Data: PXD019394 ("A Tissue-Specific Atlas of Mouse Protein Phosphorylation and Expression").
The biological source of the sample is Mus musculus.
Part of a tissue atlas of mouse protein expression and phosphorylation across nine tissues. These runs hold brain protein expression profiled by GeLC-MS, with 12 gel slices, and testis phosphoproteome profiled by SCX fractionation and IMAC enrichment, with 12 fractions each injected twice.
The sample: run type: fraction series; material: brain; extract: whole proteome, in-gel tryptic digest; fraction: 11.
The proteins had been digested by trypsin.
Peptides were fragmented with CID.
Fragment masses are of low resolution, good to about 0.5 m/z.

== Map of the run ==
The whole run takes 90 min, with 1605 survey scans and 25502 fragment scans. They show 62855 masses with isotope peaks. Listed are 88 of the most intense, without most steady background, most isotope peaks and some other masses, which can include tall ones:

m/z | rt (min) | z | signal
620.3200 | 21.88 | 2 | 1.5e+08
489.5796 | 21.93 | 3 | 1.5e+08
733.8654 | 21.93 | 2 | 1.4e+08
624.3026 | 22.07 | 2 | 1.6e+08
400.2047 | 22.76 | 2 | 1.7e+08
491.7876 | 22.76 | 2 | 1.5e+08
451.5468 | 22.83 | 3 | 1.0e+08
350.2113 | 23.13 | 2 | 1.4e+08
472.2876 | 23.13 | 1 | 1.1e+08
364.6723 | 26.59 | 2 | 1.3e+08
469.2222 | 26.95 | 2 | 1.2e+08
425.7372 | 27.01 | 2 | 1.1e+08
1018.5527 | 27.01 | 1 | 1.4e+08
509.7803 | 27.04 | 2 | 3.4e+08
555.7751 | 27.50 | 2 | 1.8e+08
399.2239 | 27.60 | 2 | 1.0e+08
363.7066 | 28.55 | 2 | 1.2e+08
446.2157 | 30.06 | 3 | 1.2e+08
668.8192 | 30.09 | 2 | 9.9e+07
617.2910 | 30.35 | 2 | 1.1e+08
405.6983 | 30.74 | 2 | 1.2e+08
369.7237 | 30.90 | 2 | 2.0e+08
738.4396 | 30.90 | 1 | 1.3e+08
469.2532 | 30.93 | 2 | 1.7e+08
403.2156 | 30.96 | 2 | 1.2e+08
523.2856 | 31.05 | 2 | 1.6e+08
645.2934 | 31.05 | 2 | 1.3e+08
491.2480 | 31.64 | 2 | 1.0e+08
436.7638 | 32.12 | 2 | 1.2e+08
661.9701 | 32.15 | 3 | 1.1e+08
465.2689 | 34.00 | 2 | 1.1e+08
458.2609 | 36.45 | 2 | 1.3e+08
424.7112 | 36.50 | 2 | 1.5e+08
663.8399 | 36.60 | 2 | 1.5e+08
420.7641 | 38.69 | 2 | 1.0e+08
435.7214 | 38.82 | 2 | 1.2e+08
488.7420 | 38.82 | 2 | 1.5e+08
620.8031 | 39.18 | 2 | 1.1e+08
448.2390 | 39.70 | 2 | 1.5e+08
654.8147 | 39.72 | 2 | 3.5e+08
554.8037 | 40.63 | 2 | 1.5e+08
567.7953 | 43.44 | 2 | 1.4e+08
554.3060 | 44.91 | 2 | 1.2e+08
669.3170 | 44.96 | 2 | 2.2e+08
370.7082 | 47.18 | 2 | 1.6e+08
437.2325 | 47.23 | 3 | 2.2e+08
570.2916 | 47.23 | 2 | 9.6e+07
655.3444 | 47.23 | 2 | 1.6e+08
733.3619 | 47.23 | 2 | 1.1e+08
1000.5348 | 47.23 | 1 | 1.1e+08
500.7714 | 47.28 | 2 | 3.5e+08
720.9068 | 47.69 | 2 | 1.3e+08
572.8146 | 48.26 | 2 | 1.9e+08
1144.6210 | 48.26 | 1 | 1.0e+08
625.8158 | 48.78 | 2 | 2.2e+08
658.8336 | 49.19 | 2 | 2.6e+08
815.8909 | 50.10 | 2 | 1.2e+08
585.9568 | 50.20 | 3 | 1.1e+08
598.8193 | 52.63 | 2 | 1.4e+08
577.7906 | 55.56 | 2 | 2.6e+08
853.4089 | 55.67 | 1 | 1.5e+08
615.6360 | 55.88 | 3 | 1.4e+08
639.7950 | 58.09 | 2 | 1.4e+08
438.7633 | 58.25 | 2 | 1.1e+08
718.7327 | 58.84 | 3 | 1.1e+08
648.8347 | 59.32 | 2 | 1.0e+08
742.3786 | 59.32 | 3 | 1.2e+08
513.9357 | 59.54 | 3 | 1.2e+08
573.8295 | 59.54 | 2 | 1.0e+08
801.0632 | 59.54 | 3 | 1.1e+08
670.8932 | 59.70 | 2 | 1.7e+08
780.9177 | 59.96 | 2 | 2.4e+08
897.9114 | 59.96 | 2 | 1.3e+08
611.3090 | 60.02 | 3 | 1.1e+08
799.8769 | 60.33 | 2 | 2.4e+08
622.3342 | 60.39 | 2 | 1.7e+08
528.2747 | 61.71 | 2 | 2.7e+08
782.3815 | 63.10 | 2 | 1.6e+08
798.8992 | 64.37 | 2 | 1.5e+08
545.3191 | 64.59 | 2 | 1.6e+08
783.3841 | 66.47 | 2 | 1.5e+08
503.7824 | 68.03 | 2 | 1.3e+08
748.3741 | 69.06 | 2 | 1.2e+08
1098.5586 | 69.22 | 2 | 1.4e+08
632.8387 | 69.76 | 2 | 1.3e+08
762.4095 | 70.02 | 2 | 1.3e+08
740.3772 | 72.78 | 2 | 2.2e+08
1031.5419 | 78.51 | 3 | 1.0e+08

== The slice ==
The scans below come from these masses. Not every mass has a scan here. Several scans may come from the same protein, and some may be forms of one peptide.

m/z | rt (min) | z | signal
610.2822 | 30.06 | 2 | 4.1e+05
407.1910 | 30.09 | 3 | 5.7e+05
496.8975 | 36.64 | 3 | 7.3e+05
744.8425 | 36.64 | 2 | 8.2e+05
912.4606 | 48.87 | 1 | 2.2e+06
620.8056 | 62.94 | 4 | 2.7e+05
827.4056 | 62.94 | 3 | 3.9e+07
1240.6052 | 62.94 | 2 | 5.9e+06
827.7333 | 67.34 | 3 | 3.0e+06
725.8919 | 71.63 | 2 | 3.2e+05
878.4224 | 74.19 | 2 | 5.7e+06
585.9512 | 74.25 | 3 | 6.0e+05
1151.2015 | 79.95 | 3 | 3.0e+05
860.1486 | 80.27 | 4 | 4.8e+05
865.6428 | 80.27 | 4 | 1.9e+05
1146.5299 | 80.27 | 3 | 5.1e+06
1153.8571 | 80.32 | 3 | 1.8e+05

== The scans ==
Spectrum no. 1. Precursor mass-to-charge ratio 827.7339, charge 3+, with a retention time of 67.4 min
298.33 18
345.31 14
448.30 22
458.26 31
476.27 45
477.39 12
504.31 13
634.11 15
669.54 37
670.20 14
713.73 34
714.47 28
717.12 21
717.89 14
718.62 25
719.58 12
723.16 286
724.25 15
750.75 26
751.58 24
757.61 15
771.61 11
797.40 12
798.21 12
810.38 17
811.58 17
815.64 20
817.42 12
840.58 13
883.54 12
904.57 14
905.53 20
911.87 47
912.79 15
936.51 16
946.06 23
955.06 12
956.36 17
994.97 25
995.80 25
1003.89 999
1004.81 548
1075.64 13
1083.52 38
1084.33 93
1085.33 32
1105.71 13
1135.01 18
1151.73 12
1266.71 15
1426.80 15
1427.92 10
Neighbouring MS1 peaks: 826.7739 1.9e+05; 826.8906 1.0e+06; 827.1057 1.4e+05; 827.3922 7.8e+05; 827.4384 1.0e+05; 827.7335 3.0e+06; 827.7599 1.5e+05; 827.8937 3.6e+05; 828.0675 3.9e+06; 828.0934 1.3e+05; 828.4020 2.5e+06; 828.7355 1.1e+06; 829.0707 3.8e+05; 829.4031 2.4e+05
Peaks accounted for: {"815.64": "y6", "911.87": "y16++", "1003.89": "y18++", "1083.52": "y19++", "723.16": "y19+++", "476.27": "b4", "713.73": "b14++", "946.06": "y17-H2O++", "458.26": "b4-H2O", "448.30": "a4", "477.39": "b4 M+1"}
Possible sequences:
#1 N[Deamidated]SLC[Carbamidomethyl]PSGGNILTPLLQQDC[Carbamidomethyl]HQK - toss-up
#2 NSLC[Carbamidomethyl]PSGGN[Deamidated]ILTPLLQQDC[Carbamidomethyl]HQK - long shot
From: CD81 antigen (Cd81, P35762)

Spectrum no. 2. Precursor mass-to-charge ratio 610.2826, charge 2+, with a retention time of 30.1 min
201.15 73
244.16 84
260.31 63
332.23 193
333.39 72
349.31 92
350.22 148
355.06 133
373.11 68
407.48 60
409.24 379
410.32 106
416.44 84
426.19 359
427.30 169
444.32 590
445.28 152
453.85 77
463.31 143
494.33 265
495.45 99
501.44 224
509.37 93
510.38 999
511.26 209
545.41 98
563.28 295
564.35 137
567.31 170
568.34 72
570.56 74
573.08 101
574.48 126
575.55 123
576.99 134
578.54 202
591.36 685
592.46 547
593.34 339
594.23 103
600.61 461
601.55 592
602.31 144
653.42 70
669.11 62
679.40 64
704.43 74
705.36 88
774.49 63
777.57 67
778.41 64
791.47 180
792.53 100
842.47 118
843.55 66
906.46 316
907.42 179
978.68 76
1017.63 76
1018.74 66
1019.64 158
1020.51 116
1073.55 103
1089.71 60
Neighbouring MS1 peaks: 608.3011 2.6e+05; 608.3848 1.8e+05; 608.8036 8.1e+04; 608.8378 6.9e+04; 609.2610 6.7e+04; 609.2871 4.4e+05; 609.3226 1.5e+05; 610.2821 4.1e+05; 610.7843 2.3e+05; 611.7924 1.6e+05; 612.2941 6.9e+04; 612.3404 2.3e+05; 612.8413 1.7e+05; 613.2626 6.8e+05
Peaks accounted for: {"567.31": "y5", "704.43": "y6", "791.47": "y7", "906.46": "y8", "453.85": "y8++", "1019.64": "y9", "510.38": "y9++", "201.15": "b2", "653.42": "b6", "444.32": "b8++", "1073.55": "b10", "463.31": "y4-NH3", "774.49": "y7-NH3", "601.55": "precursor-H2O++", "568.34": "y5 M+1", "792.53": "y7 M+1", "907.42": "y8 M+1", "1020.51": "y9 M+1"}
Possible sequences:
#1 AEIDSHSFGEK - near certain
From: BCL2/adenovirus E1B 19 kDa protein-interacting protein 3 (Bnip3, O55003)

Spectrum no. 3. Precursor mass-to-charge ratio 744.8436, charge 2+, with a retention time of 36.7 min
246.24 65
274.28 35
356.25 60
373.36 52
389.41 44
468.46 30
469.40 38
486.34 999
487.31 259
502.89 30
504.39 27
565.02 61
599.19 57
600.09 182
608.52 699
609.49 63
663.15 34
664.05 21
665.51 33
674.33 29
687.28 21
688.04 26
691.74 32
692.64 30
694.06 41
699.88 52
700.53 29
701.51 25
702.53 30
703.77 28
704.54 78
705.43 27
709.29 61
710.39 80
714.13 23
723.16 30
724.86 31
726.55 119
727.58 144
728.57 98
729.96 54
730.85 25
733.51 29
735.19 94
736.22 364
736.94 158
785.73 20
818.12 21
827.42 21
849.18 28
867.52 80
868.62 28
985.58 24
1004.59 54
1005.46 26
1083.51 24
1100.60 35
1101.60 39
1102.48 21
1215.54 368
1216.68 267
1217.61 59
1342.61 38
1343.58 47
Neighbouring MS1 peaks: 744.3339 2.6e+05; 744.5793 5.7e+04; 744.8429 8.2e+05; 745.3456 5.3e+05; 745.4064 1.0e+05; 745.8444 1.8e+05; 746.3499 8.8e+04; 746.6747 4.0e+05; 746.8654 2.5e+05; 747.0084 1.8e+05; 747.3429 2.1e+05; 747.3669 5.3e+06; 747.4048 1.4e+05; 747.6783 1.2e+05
Peaks accounted for: {"389.41": "y3", "504.39": "y4", "704.54": "y6", "867.52": "y7", "1004.59": "y8", "502.89": "y8++", "1215.54": "y10", "608.52": "y10++", "274.28": "b2", "985.58": "b8", "1342.61": "b11", "486.34": "y4-H2O", "1101.60": "y9-NH3", "468.46": "b4-NH3", "1083.51": "b9-NH3", "246.24": "a2", "736.22": "precursor-H2O++", "487.31": "y4-H2O M+1", "705.43": "y6 M+1", "868.62": "y7 M+1", "1005.46": "y8 M+1", "1102.48": "y9-NH3 M+1", "1216.68": "y10 M+1"}
Possible sequences:
#1 C[Carbamidomethyl]IPNHYAEDLEK - near certain
From: Hypoxanthine-guanine phosphoribosyltransferase (Hprt1, P00493)

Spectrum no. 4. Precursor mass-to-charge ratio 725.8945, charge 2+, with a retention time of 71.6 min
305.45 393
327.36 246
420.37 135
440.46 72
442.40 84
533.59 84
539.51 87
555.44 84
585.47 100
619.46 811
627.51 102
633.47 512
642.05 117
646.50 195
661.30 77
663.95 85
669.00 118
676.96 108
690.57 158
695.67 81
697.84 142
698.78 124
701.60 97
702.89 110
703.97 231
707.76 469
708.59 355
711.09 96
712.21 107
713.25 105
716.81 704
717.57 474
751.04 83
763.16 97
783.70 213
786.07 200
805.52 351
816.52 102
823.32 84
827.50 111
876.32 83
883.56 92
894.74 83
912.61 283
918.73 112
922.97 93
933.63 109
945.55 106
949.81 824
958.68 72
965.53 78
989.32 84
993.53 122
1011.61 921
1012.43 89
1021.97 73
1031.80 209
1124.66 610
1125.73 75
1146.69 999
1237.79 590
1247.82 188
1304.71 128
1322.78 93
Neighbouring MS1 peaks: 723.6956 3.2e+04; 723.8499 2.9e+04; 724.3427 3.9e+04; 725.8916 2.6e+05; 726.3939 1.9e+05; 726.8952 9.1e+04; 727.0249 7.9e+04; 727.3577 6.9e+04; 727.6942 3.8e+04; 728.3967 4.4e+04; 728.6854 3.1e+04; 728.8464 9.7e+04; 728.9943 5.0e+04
Peaks accounted for: {"305.45": "y3", "420.37": "y4", "646.50": "y6", "912.61": "y8", "1011.61": "y9", "1124.66": "y10", "1237.79": "y11", "619.46": "y11++", "669.00": "y12++", "327.36": "b3", "440.46": "b4", "539.51": "b5", "690.57": "b6", "805.52": "b7", "918.73": "b8", "1031.80": "b9", "1146.69": "b10", "1247.82": "b11", "1304.71": "b12", "716.81": "precursor-H2O++", "1012.43": "y9 M+1", "1125.73": "y10 M+1"}
Possible sequences:
#1 NVLIVEDIIDTGK + a sodium ion in place of a proton (+21.982 Da) (site open) - very likely
From: Hypoxanthine-guanine phosphoribosyltransferase (Hprt1, P00493)

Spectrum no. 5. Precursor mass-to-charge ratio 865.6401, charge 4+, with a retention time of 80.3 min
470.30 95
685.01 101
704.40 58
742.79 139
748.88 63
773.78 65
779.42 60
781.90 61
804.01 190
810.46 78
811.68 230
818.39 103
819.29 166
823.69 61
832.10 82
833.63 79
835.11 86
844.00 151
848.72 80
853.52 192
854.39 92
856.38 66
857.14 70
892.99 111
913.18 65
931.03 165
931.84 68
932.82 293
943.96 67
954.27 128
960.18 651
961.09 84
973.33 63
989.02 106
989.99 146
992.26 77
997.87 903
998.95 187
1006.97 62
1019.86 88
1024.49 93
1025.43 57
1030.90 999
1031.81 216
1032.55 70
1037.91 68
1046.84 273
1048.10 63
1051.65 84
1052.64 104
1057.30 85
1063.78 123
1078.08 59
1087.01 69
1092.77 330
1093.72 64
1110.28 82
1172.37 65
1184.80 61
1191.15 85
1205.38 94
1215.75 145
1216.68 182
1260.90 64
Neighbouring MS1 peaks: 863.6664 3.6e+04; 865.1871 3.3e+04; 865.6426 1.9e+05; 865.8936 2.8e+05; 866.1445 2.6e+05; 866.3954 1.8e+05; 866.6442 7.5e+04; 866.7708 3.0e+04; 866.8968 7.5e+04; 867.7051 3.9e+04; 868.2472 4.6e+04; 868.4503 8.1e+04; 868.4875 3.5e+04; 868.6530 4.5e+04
Peaks accounted for: {"704.40": "y6", "1215.75": "y10", "818.39": "y13++", "932.82": "y15++", "989.02": "y16++", "1046.84": "y17++", "804.01": "y20+++", "931.03": "y23+++", "960.18": "y24+++", "997.87": "y25+++", "1030.90": "y26+++", "1063.78": "y27+++", "1092.77": "y28+++", "470.30": "b5", "1051.65": "b10", "856.38": "b16++", "913.18": "b17++", "779.42": "a8", "1205.38": "b12 or y20++"}
Possible sequences:
#1 SPSVVISDDEPGYDLDLFC[Carbamidomethyl]IPNHYAEDLEK with a sodium ion in place of a proton (+21.982 Da); the site is not settled - toss-up
From: Hypoxanthine-guanine phosphoribosyltransferase (Hprt1, P00493), if the peptide is right

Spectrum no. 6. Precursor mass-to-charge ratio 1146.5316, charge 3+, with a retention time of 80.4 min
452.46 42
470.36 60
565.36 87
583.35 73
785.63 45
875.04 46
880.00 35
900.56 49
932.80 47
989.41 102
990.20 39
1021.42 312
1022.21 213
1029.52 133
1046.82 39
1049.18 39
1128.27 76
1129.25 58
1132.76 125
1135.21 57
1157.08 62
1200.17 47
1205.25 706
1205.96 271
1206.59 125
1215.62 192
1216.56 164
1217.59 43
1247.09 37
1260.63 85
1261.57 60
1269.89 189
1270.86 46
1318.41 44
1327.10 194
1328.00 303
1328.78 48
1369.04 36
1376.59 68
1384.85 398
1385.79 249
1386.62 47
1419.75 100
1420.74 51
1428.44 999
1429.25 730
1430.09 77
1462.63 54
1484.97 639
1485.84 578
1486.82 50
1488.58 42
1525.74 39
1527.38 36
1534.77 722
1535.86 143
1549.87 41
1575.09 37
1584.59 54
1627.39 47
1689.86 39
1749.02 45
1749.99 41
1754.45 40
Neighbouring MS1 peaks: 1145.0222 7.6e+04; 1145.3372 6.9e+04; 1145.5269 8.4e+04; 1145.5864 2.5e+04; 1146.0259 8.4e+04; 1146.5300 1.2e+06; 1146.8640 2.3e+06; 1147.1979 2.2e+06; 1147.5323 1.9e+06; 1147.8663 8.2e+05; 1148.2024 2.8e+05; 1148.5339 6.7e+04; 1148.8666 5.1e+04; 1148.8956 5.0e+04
Peaks accounted for: {"1215.62": "y10", "1488.58": "y12", "1749.02": "y14", "875.04": "y14++", "989.41": "y16++", "1128.27": "y18++", "1205.25": "y20++", "1269.89": "y21++", "1327.10": "y22++", "1384.85": "y23++", "1428.44": "y24++", "1484.97": "y25++", "1627.39": "y28++", "470.36": "b5", "583.35": "b6", "900.56": "b9", "1029.52": "b10", "1689.86": "b16", "1260.63": "y21-H2O++", "565.36": "b6-H2O", "1216.56": "y10 M+1", "1749.99": "y14 M+1"}
Possible sequences:
#1 SPSVVISDDEPGYDLDLFC[Carbamidomethyl]IPNHYAEDLEK - near certain
From: Hypoxanthine-guanine phosphoribosyltransferase (Hprt1, P00493)

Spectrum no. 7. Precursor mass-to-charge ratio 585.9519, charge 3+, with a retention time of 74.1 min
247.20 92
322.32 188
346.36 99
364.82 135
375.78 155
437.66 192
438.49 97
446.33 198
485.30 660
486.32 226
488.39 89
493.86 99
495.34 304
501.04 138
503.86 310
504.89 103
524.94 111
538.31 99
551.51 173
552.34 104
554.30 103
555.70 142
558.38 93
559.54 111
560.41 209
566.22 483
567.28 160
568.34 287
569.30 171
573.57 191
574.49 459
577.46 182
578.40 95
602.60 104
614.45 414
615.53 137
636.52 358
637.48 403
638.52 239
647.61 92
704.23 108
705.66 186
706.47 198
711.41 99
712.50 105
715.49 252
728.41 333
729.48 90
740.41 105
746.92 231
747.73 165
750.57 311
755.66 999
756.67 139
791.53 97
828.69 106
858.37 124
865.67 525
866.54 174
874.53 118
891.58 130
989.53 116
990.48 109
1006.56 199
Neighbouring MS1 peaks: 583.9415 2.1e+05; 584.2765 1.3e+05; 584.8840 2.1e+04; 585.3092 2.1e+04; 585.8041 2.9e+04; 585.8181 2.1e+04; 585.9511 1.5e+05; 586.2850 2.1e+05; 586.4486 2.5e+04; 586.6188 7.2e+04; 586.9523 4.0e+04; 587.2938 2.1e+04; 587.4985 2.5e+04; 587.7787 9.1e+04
Peaks accounted for: {"322.32": "y2", "485.30": "y3", "614.45": "y4", "728.41": "y5", "364.82": "y5++", "891.58": "y6", "446.33": "y6++", "1006.56": "y7", "503.86": "y7++", "560.41": "y8++", "755.66": "y12++", "247.20": "b2", "346.36": "b3", "637.48": "b6", "750.57": "b7", "375.78": "b7++", "865.67": "b8", "636.52": "b11++", "791.53": "b13++", "711.41": "y5-NH3", "874.53": "y6-NH3", "989.53": "y7-NH3", "486.32": "y3 M+1", "615.53": "y4 M+1", "729.48": "y5 M+1", "866.54": "b8 M+1"}
Possible sequences:
#1 FVVGYALDYNEYFR - near certain
From: Hypoxanthine-guanine phosphoribosyltransferase (Hprt1, P00493)

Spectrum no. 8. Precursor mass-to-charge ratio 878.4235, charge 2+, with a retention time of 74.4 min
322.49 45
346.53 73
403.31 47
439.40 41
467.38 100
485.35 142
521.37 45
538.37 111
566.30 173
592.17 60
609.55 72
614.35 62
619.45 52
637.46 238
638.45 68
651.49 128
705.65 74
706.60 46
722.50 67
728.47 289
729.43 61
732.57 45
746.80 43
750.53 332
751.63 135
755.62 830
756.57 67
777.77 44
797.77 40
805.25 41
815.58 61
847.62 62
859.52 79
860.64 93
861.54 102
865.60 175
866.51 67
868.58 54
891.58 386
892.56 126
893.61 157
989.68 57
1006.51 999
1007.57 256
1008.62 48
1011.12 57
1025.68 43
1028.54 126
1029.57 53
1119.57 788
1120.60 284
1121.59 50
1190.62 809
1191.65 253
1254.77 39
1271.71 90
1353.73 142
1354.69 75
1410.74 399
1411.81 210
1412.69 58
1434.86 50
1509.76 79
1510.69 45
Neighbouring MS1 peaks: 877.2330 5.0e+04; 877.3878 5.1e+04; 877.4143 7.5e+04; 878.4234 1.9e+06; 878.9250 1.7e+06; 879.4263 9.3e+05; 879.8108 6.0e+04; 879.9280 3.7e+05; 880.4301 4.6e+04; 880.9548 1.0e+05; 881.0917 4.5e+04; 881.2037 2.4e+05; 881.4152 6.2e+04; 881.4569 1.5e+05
Same neutral mass as scan 7, at another charge and at about the same time. Shared peaks include scan 7's b7, b8, y3, y4, y5, y6, y7 and y12++.
Peaks accounted for: {"485.35": "y3", "614.35": "y4", "728.47": "y5", "891.58": "y6", "1006.51": "y7", "1119.57": "y8", "1190.62": "y9", "1353.73": "y10", "1410.74": "y11", "1509.76": "y12", "755.62": "y12++", "403.31": "b4", "566.30": "b5", "637.46": "b6", "750.53": "b7", "865.60": "b8", "1028.54": "b9", "1271.71": "b11", "1434.86": "b12", "467.38": "y3-H2O", "619.45": "b6-H2O", "732.57": "b7-H2O", "847.62": "b8-H2O", "1254.77": "b11-NH3", "538.37": "a5", "609.55": "a6", "722.50": "a7", "638.45": "b6 M+1", "729.43": "y5 M+1", "751.63": "b7 M+1", "866.51": "b8 M+1", "892.56": "y6 M+1", "1007.57": "y7 M+1", "1029.57": "b9 M+1", "1120.60": "y8 M+1", "1191.65": "y9 M+1", "1354.69": "y10 M+1", "1411.81": "y11 M+1", "1510.69": "y12 M+1"}
Possible sequences:
#1 FVVGYALDYNEYFR - near certain
From: Hypoxanthine-guanine phosphoribosyltransferase (Hprt1, P00493)

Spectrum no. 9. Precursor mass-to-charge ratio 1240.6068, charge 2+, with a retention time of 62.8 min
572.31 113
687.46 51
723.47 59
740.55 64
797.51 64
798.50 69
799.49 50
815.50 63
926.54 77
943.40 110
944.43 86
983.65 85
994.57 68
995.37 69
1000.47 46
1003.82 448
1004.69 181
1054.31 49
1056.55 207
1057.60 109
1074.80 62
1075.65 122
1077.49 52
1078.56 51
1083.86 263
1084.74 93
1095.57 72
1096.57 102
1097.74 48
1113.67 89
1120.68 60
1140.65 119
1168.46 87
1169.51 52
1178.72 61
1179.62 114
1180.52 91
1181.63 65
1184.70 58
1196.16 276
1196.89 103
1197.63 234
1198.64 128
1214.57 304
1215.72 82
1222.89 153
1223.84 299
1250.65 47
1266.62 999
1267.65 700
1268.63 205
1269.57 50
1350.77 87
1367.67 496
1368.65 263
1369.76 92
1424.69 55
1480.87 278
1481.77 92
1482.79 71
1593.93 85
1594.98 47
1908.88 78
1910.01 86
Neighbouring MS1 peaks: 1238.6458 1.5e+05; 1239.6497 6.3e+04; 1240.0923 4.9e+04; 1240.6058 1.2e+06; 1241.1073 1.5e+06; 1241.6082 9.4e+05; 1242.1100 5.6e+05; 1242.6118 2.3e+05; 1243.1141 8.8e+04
Peaks accounted for: {"687.46": "y5", "815.50": "y6", "943.40": "y7", "1056.55": "y8", "1266.62": "y10", "1367.67": "y11", "1480.87": "y12", "1593.93": "y13", "1003.82": "y18++", "1083.86": "y19++", "1000.47": "b10", "1113.67": "b11", "1214.57": "b12", "1424.69": "b14", "926.54": "y7-NH3", "1350.77": "y11-NH3", "994.57": "y18-H2O++", "1095.57": "b11-H2O", "1096.57": "b11-NH3", "1197.63": "b12-NH3", "572.31": "y4 or b5", "1057.60": "y8 M+1", "1097.74": "b11-NH3 M+1", "1198.64": "b12-NH3 M+1", "1215.72": "b12 M+1", "1267.65": "y10 M+1", "1368.65": "y11 M+1", "1481.77": "y12 M+1", "1594.98": "y13 M+1"}
Possible sequences:
#1 NSLC[Carbamidomethyl]PSGGNILTPLLQQDC[Carbamidomethyl]HQK - near certain
From: CD81 antigen (Cd81, P35762)

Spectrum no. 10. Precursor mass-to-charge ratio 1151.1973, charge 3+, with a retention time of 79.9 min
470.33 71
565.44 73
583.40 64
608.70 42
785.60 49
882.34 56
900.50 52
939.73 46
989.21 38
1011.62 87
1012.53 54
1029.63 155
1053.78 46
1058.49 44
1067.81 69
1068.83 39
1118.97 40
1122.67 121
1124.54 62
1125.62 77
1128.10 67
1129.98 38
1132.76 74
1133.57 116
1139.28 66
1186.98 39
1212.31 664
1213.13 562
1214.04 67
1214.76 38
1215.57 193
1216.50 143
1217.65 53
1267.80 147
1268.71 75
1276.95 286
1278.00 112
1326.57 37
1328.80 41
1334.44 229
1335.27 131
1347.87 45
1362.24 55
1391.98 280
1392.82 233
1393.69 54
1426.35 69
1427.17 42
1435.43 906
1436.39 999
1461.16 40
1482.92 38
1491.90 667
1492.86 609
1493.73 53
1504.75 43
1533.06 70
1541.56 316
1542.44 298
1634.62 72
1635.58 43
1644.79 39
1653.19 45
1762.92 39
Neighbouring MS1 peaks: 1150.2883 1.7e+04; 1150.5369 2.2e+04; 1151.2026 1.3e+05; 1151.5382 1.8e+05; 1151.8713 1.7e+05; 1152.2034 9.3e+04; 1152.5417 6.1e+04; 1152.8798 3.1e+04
Compared with scan 6, this peptide measures about 14.00 Da heavier. Recurring here: that scan's b5, b6, b9, b10 and y10. Moved by the same mass, divided by the ion's charge: that scan's y14 to 1762.92, y20++ to 1212.31, y21++ to 1276.95, y22++ to 1334.44, y23++ to 1391.98.
Peaks accounted for: {"1215.57": "y10", "1762.92": "y14", "939.73": "y15++", "1212.31": "y20++", "1276.95": "y21++", "1334.44": "y22++", "1391.98": "y23++", "1435.43": "y24++", "1491.90": "y25++", "1541.56": "y26++", "1122.67": "y29+++", "470.33": "b5", "583.40": "b6", "785.60": "b8", "900.50": "b9", "1029.63": "b10", "1118.97": "b20++", "1653.19": "b29++", "1267.80": "y21-H2O++", "565.44": "b6-H2O", "1011.62": "b10-H2O", "1012.53": "b10-H2O M+1", "1216.50": "y10 M+1"}
Possible sequences:
#1 SPSVVISDDEPGYDLDLFC[Propionamide]IPNHYAEDLEK - likely
From: Hypoxanthine-guanine phosphoribosyltransferase (Hprt1, P00493), if the peptide is right

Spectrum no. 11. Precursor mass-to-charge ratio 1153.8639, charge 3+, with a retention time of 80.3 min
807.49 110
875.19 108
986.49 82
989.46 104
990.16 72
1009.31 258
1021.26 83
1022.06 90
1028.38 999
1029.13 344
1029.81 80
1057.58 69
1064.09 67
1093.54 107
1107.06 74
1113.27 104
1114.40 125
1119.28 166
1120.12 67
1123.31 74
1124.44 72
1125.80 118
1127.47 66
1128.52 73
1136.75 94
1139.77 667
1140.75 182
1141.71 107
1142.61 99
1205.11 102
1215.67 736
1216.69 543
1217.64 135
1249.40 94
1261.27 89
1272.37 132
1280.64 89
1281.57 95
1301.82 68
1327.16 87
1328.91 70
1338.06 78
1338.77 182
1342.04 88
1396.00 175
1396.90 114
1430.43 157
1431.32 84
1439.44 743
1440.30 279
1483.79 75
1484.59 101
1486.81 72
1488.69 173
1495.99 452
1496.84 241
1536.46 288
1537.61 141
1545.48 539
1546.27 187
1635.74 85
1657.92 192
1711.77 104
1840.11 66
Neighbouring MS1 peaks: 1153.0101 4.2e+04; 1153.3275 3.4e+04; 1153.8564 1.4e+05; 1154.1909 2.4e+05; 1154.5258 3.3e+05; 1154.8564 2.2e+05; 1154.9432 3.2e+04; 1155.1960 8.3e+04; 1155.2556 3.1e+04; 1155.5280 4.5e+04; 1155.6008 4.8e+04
Against scan 6, the neutral mass is about 22.00 Da heavier. The peaks in common include scan 6's y10, y12, y14++ and y16++. Shifted by that mass, divided by the ion's charge: scan 6's b16 to 1711.77, y21++ to 1280.64, y22++ to 1338.06, y23++ to 1396.00, y24++ to 1439.44.
Peaks accounted for: {"1215.67": "y10", "1488.69": "y12", "1635.74": "y13", "875.19": "y14++", "989.46": "y16++", "1280.64": "y21++", "1338.06": "y22++", "1396.00": "y23++", "1439.44": "y24++", "1495.99": "y25++", "1545.48": "y26++", "1483.79": "b14", "1711.77": "b16", "1123.31": "b20++", "1486.81": "y25-H2O++", "986.49": "b18++ or y8-H2O", "1536.46": "b27++ or y26-H2O++", "1216.69": "y10 M+1"}
Possible sequences:
#1 SPSVVISDDEPGYDLDLFC[Carbamidomethyl]IPNHYAEDLEK with a sodium ion in place of a proton (+21.982 Da); the site is not settled - very likely
From: Hypoxanthine-guanine phosphoribosyltransferase (Hprt1, P00493)

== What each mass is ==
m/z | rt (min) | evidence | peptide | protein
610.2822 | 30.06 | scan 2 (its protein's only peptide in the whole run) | AEIDSHSFGEK | Bnip3 (rests on one peptide)
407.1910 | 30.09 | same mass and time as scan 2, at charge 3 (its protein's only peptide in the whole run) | AEIDSHSFGEK | Bnip3 (rests on one peptide)
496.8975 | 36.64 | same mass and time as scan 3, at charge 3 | C[Carbamidomethyl]IPNHYAEDLEK | Hprt1
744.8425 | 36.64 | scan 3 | C[Carbamidomethyl]IPNHYAEDLEK | Hprt1
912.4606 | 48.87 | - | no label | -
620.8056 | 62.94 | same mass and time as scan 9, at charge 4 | NSLC[Carbamidomethyl]PSGGNILTPLLQQDC[Carbamidomethyl]HQK | Cd81
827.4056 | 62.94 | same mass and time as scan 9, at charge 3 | NSLC[Carbamidomethyl]PSGGNILTPLLQQDC[Carbamidomethyl]HQK | Cd81
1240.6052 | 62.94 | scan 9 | NSLC[Carbamidomethyl]PSGGNILTPLLQQDC[Carbamidomethyl]HQK | Cd81
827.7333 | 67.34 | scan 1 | N[Deamidated]SLC[Carbamidomethyl]PSGGNILTPLLQQDC[Carbamidomethyl]HQK (site uncertain) | Cd81
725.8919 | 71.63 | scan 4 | NVLIVEDIIDTGK plus a sodium ion in place of a proton (+21.982 Da), site not determined | Hprt1
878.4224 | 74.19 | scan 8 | FVVGYALDYNEYFR | Hprt1
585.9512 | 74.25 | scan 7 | FVVGYALDYNEYFR | Hprt1
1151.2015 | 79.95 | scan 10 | SPSVVISDDEPGYDLDLFC[Propionamide]IPNHYAEDLEK (uncertain) | Hprt1, if the peptide is right
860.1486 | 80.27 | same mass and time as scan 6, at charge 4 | SPSVVISDDEPGYDLDLFC[Carbamidomethyl]IPNHYAEDLEK | Hprt1
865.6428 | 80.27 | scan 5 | SPSVVISDDEPGYDLDLFC[Carbamidomethyl]IPNHYAEDLEK with a sodium ion in place of a proton (+21.982 Da) (unlocalised) (only a guess) | Hprt1, if the peptide is right
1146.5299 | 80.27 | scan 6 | SPSVVISDDEPGYDLDLFC[Carbamidomethyl]IPNHYAEDLEK | Hprt1
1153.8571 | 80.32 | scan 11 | SPSVVISDDEPGYDLDLFC[Carbamidomethyl]IPNHYAEDLEK and a sodium ion in place of a proton (+21.982 Da), position not fixed by the fragments | Hprt1

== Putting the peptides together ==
- Scans 3, 4, 6, 7, 8 and 11: 4 peptides of Hypoxanthine-guanine phosphoribosyltransferase (Hprt1, P00493). These scans cover residues 5-34, 129-141 and 187-200 of its 218 residues. Scans 5 and 10 may belong here too.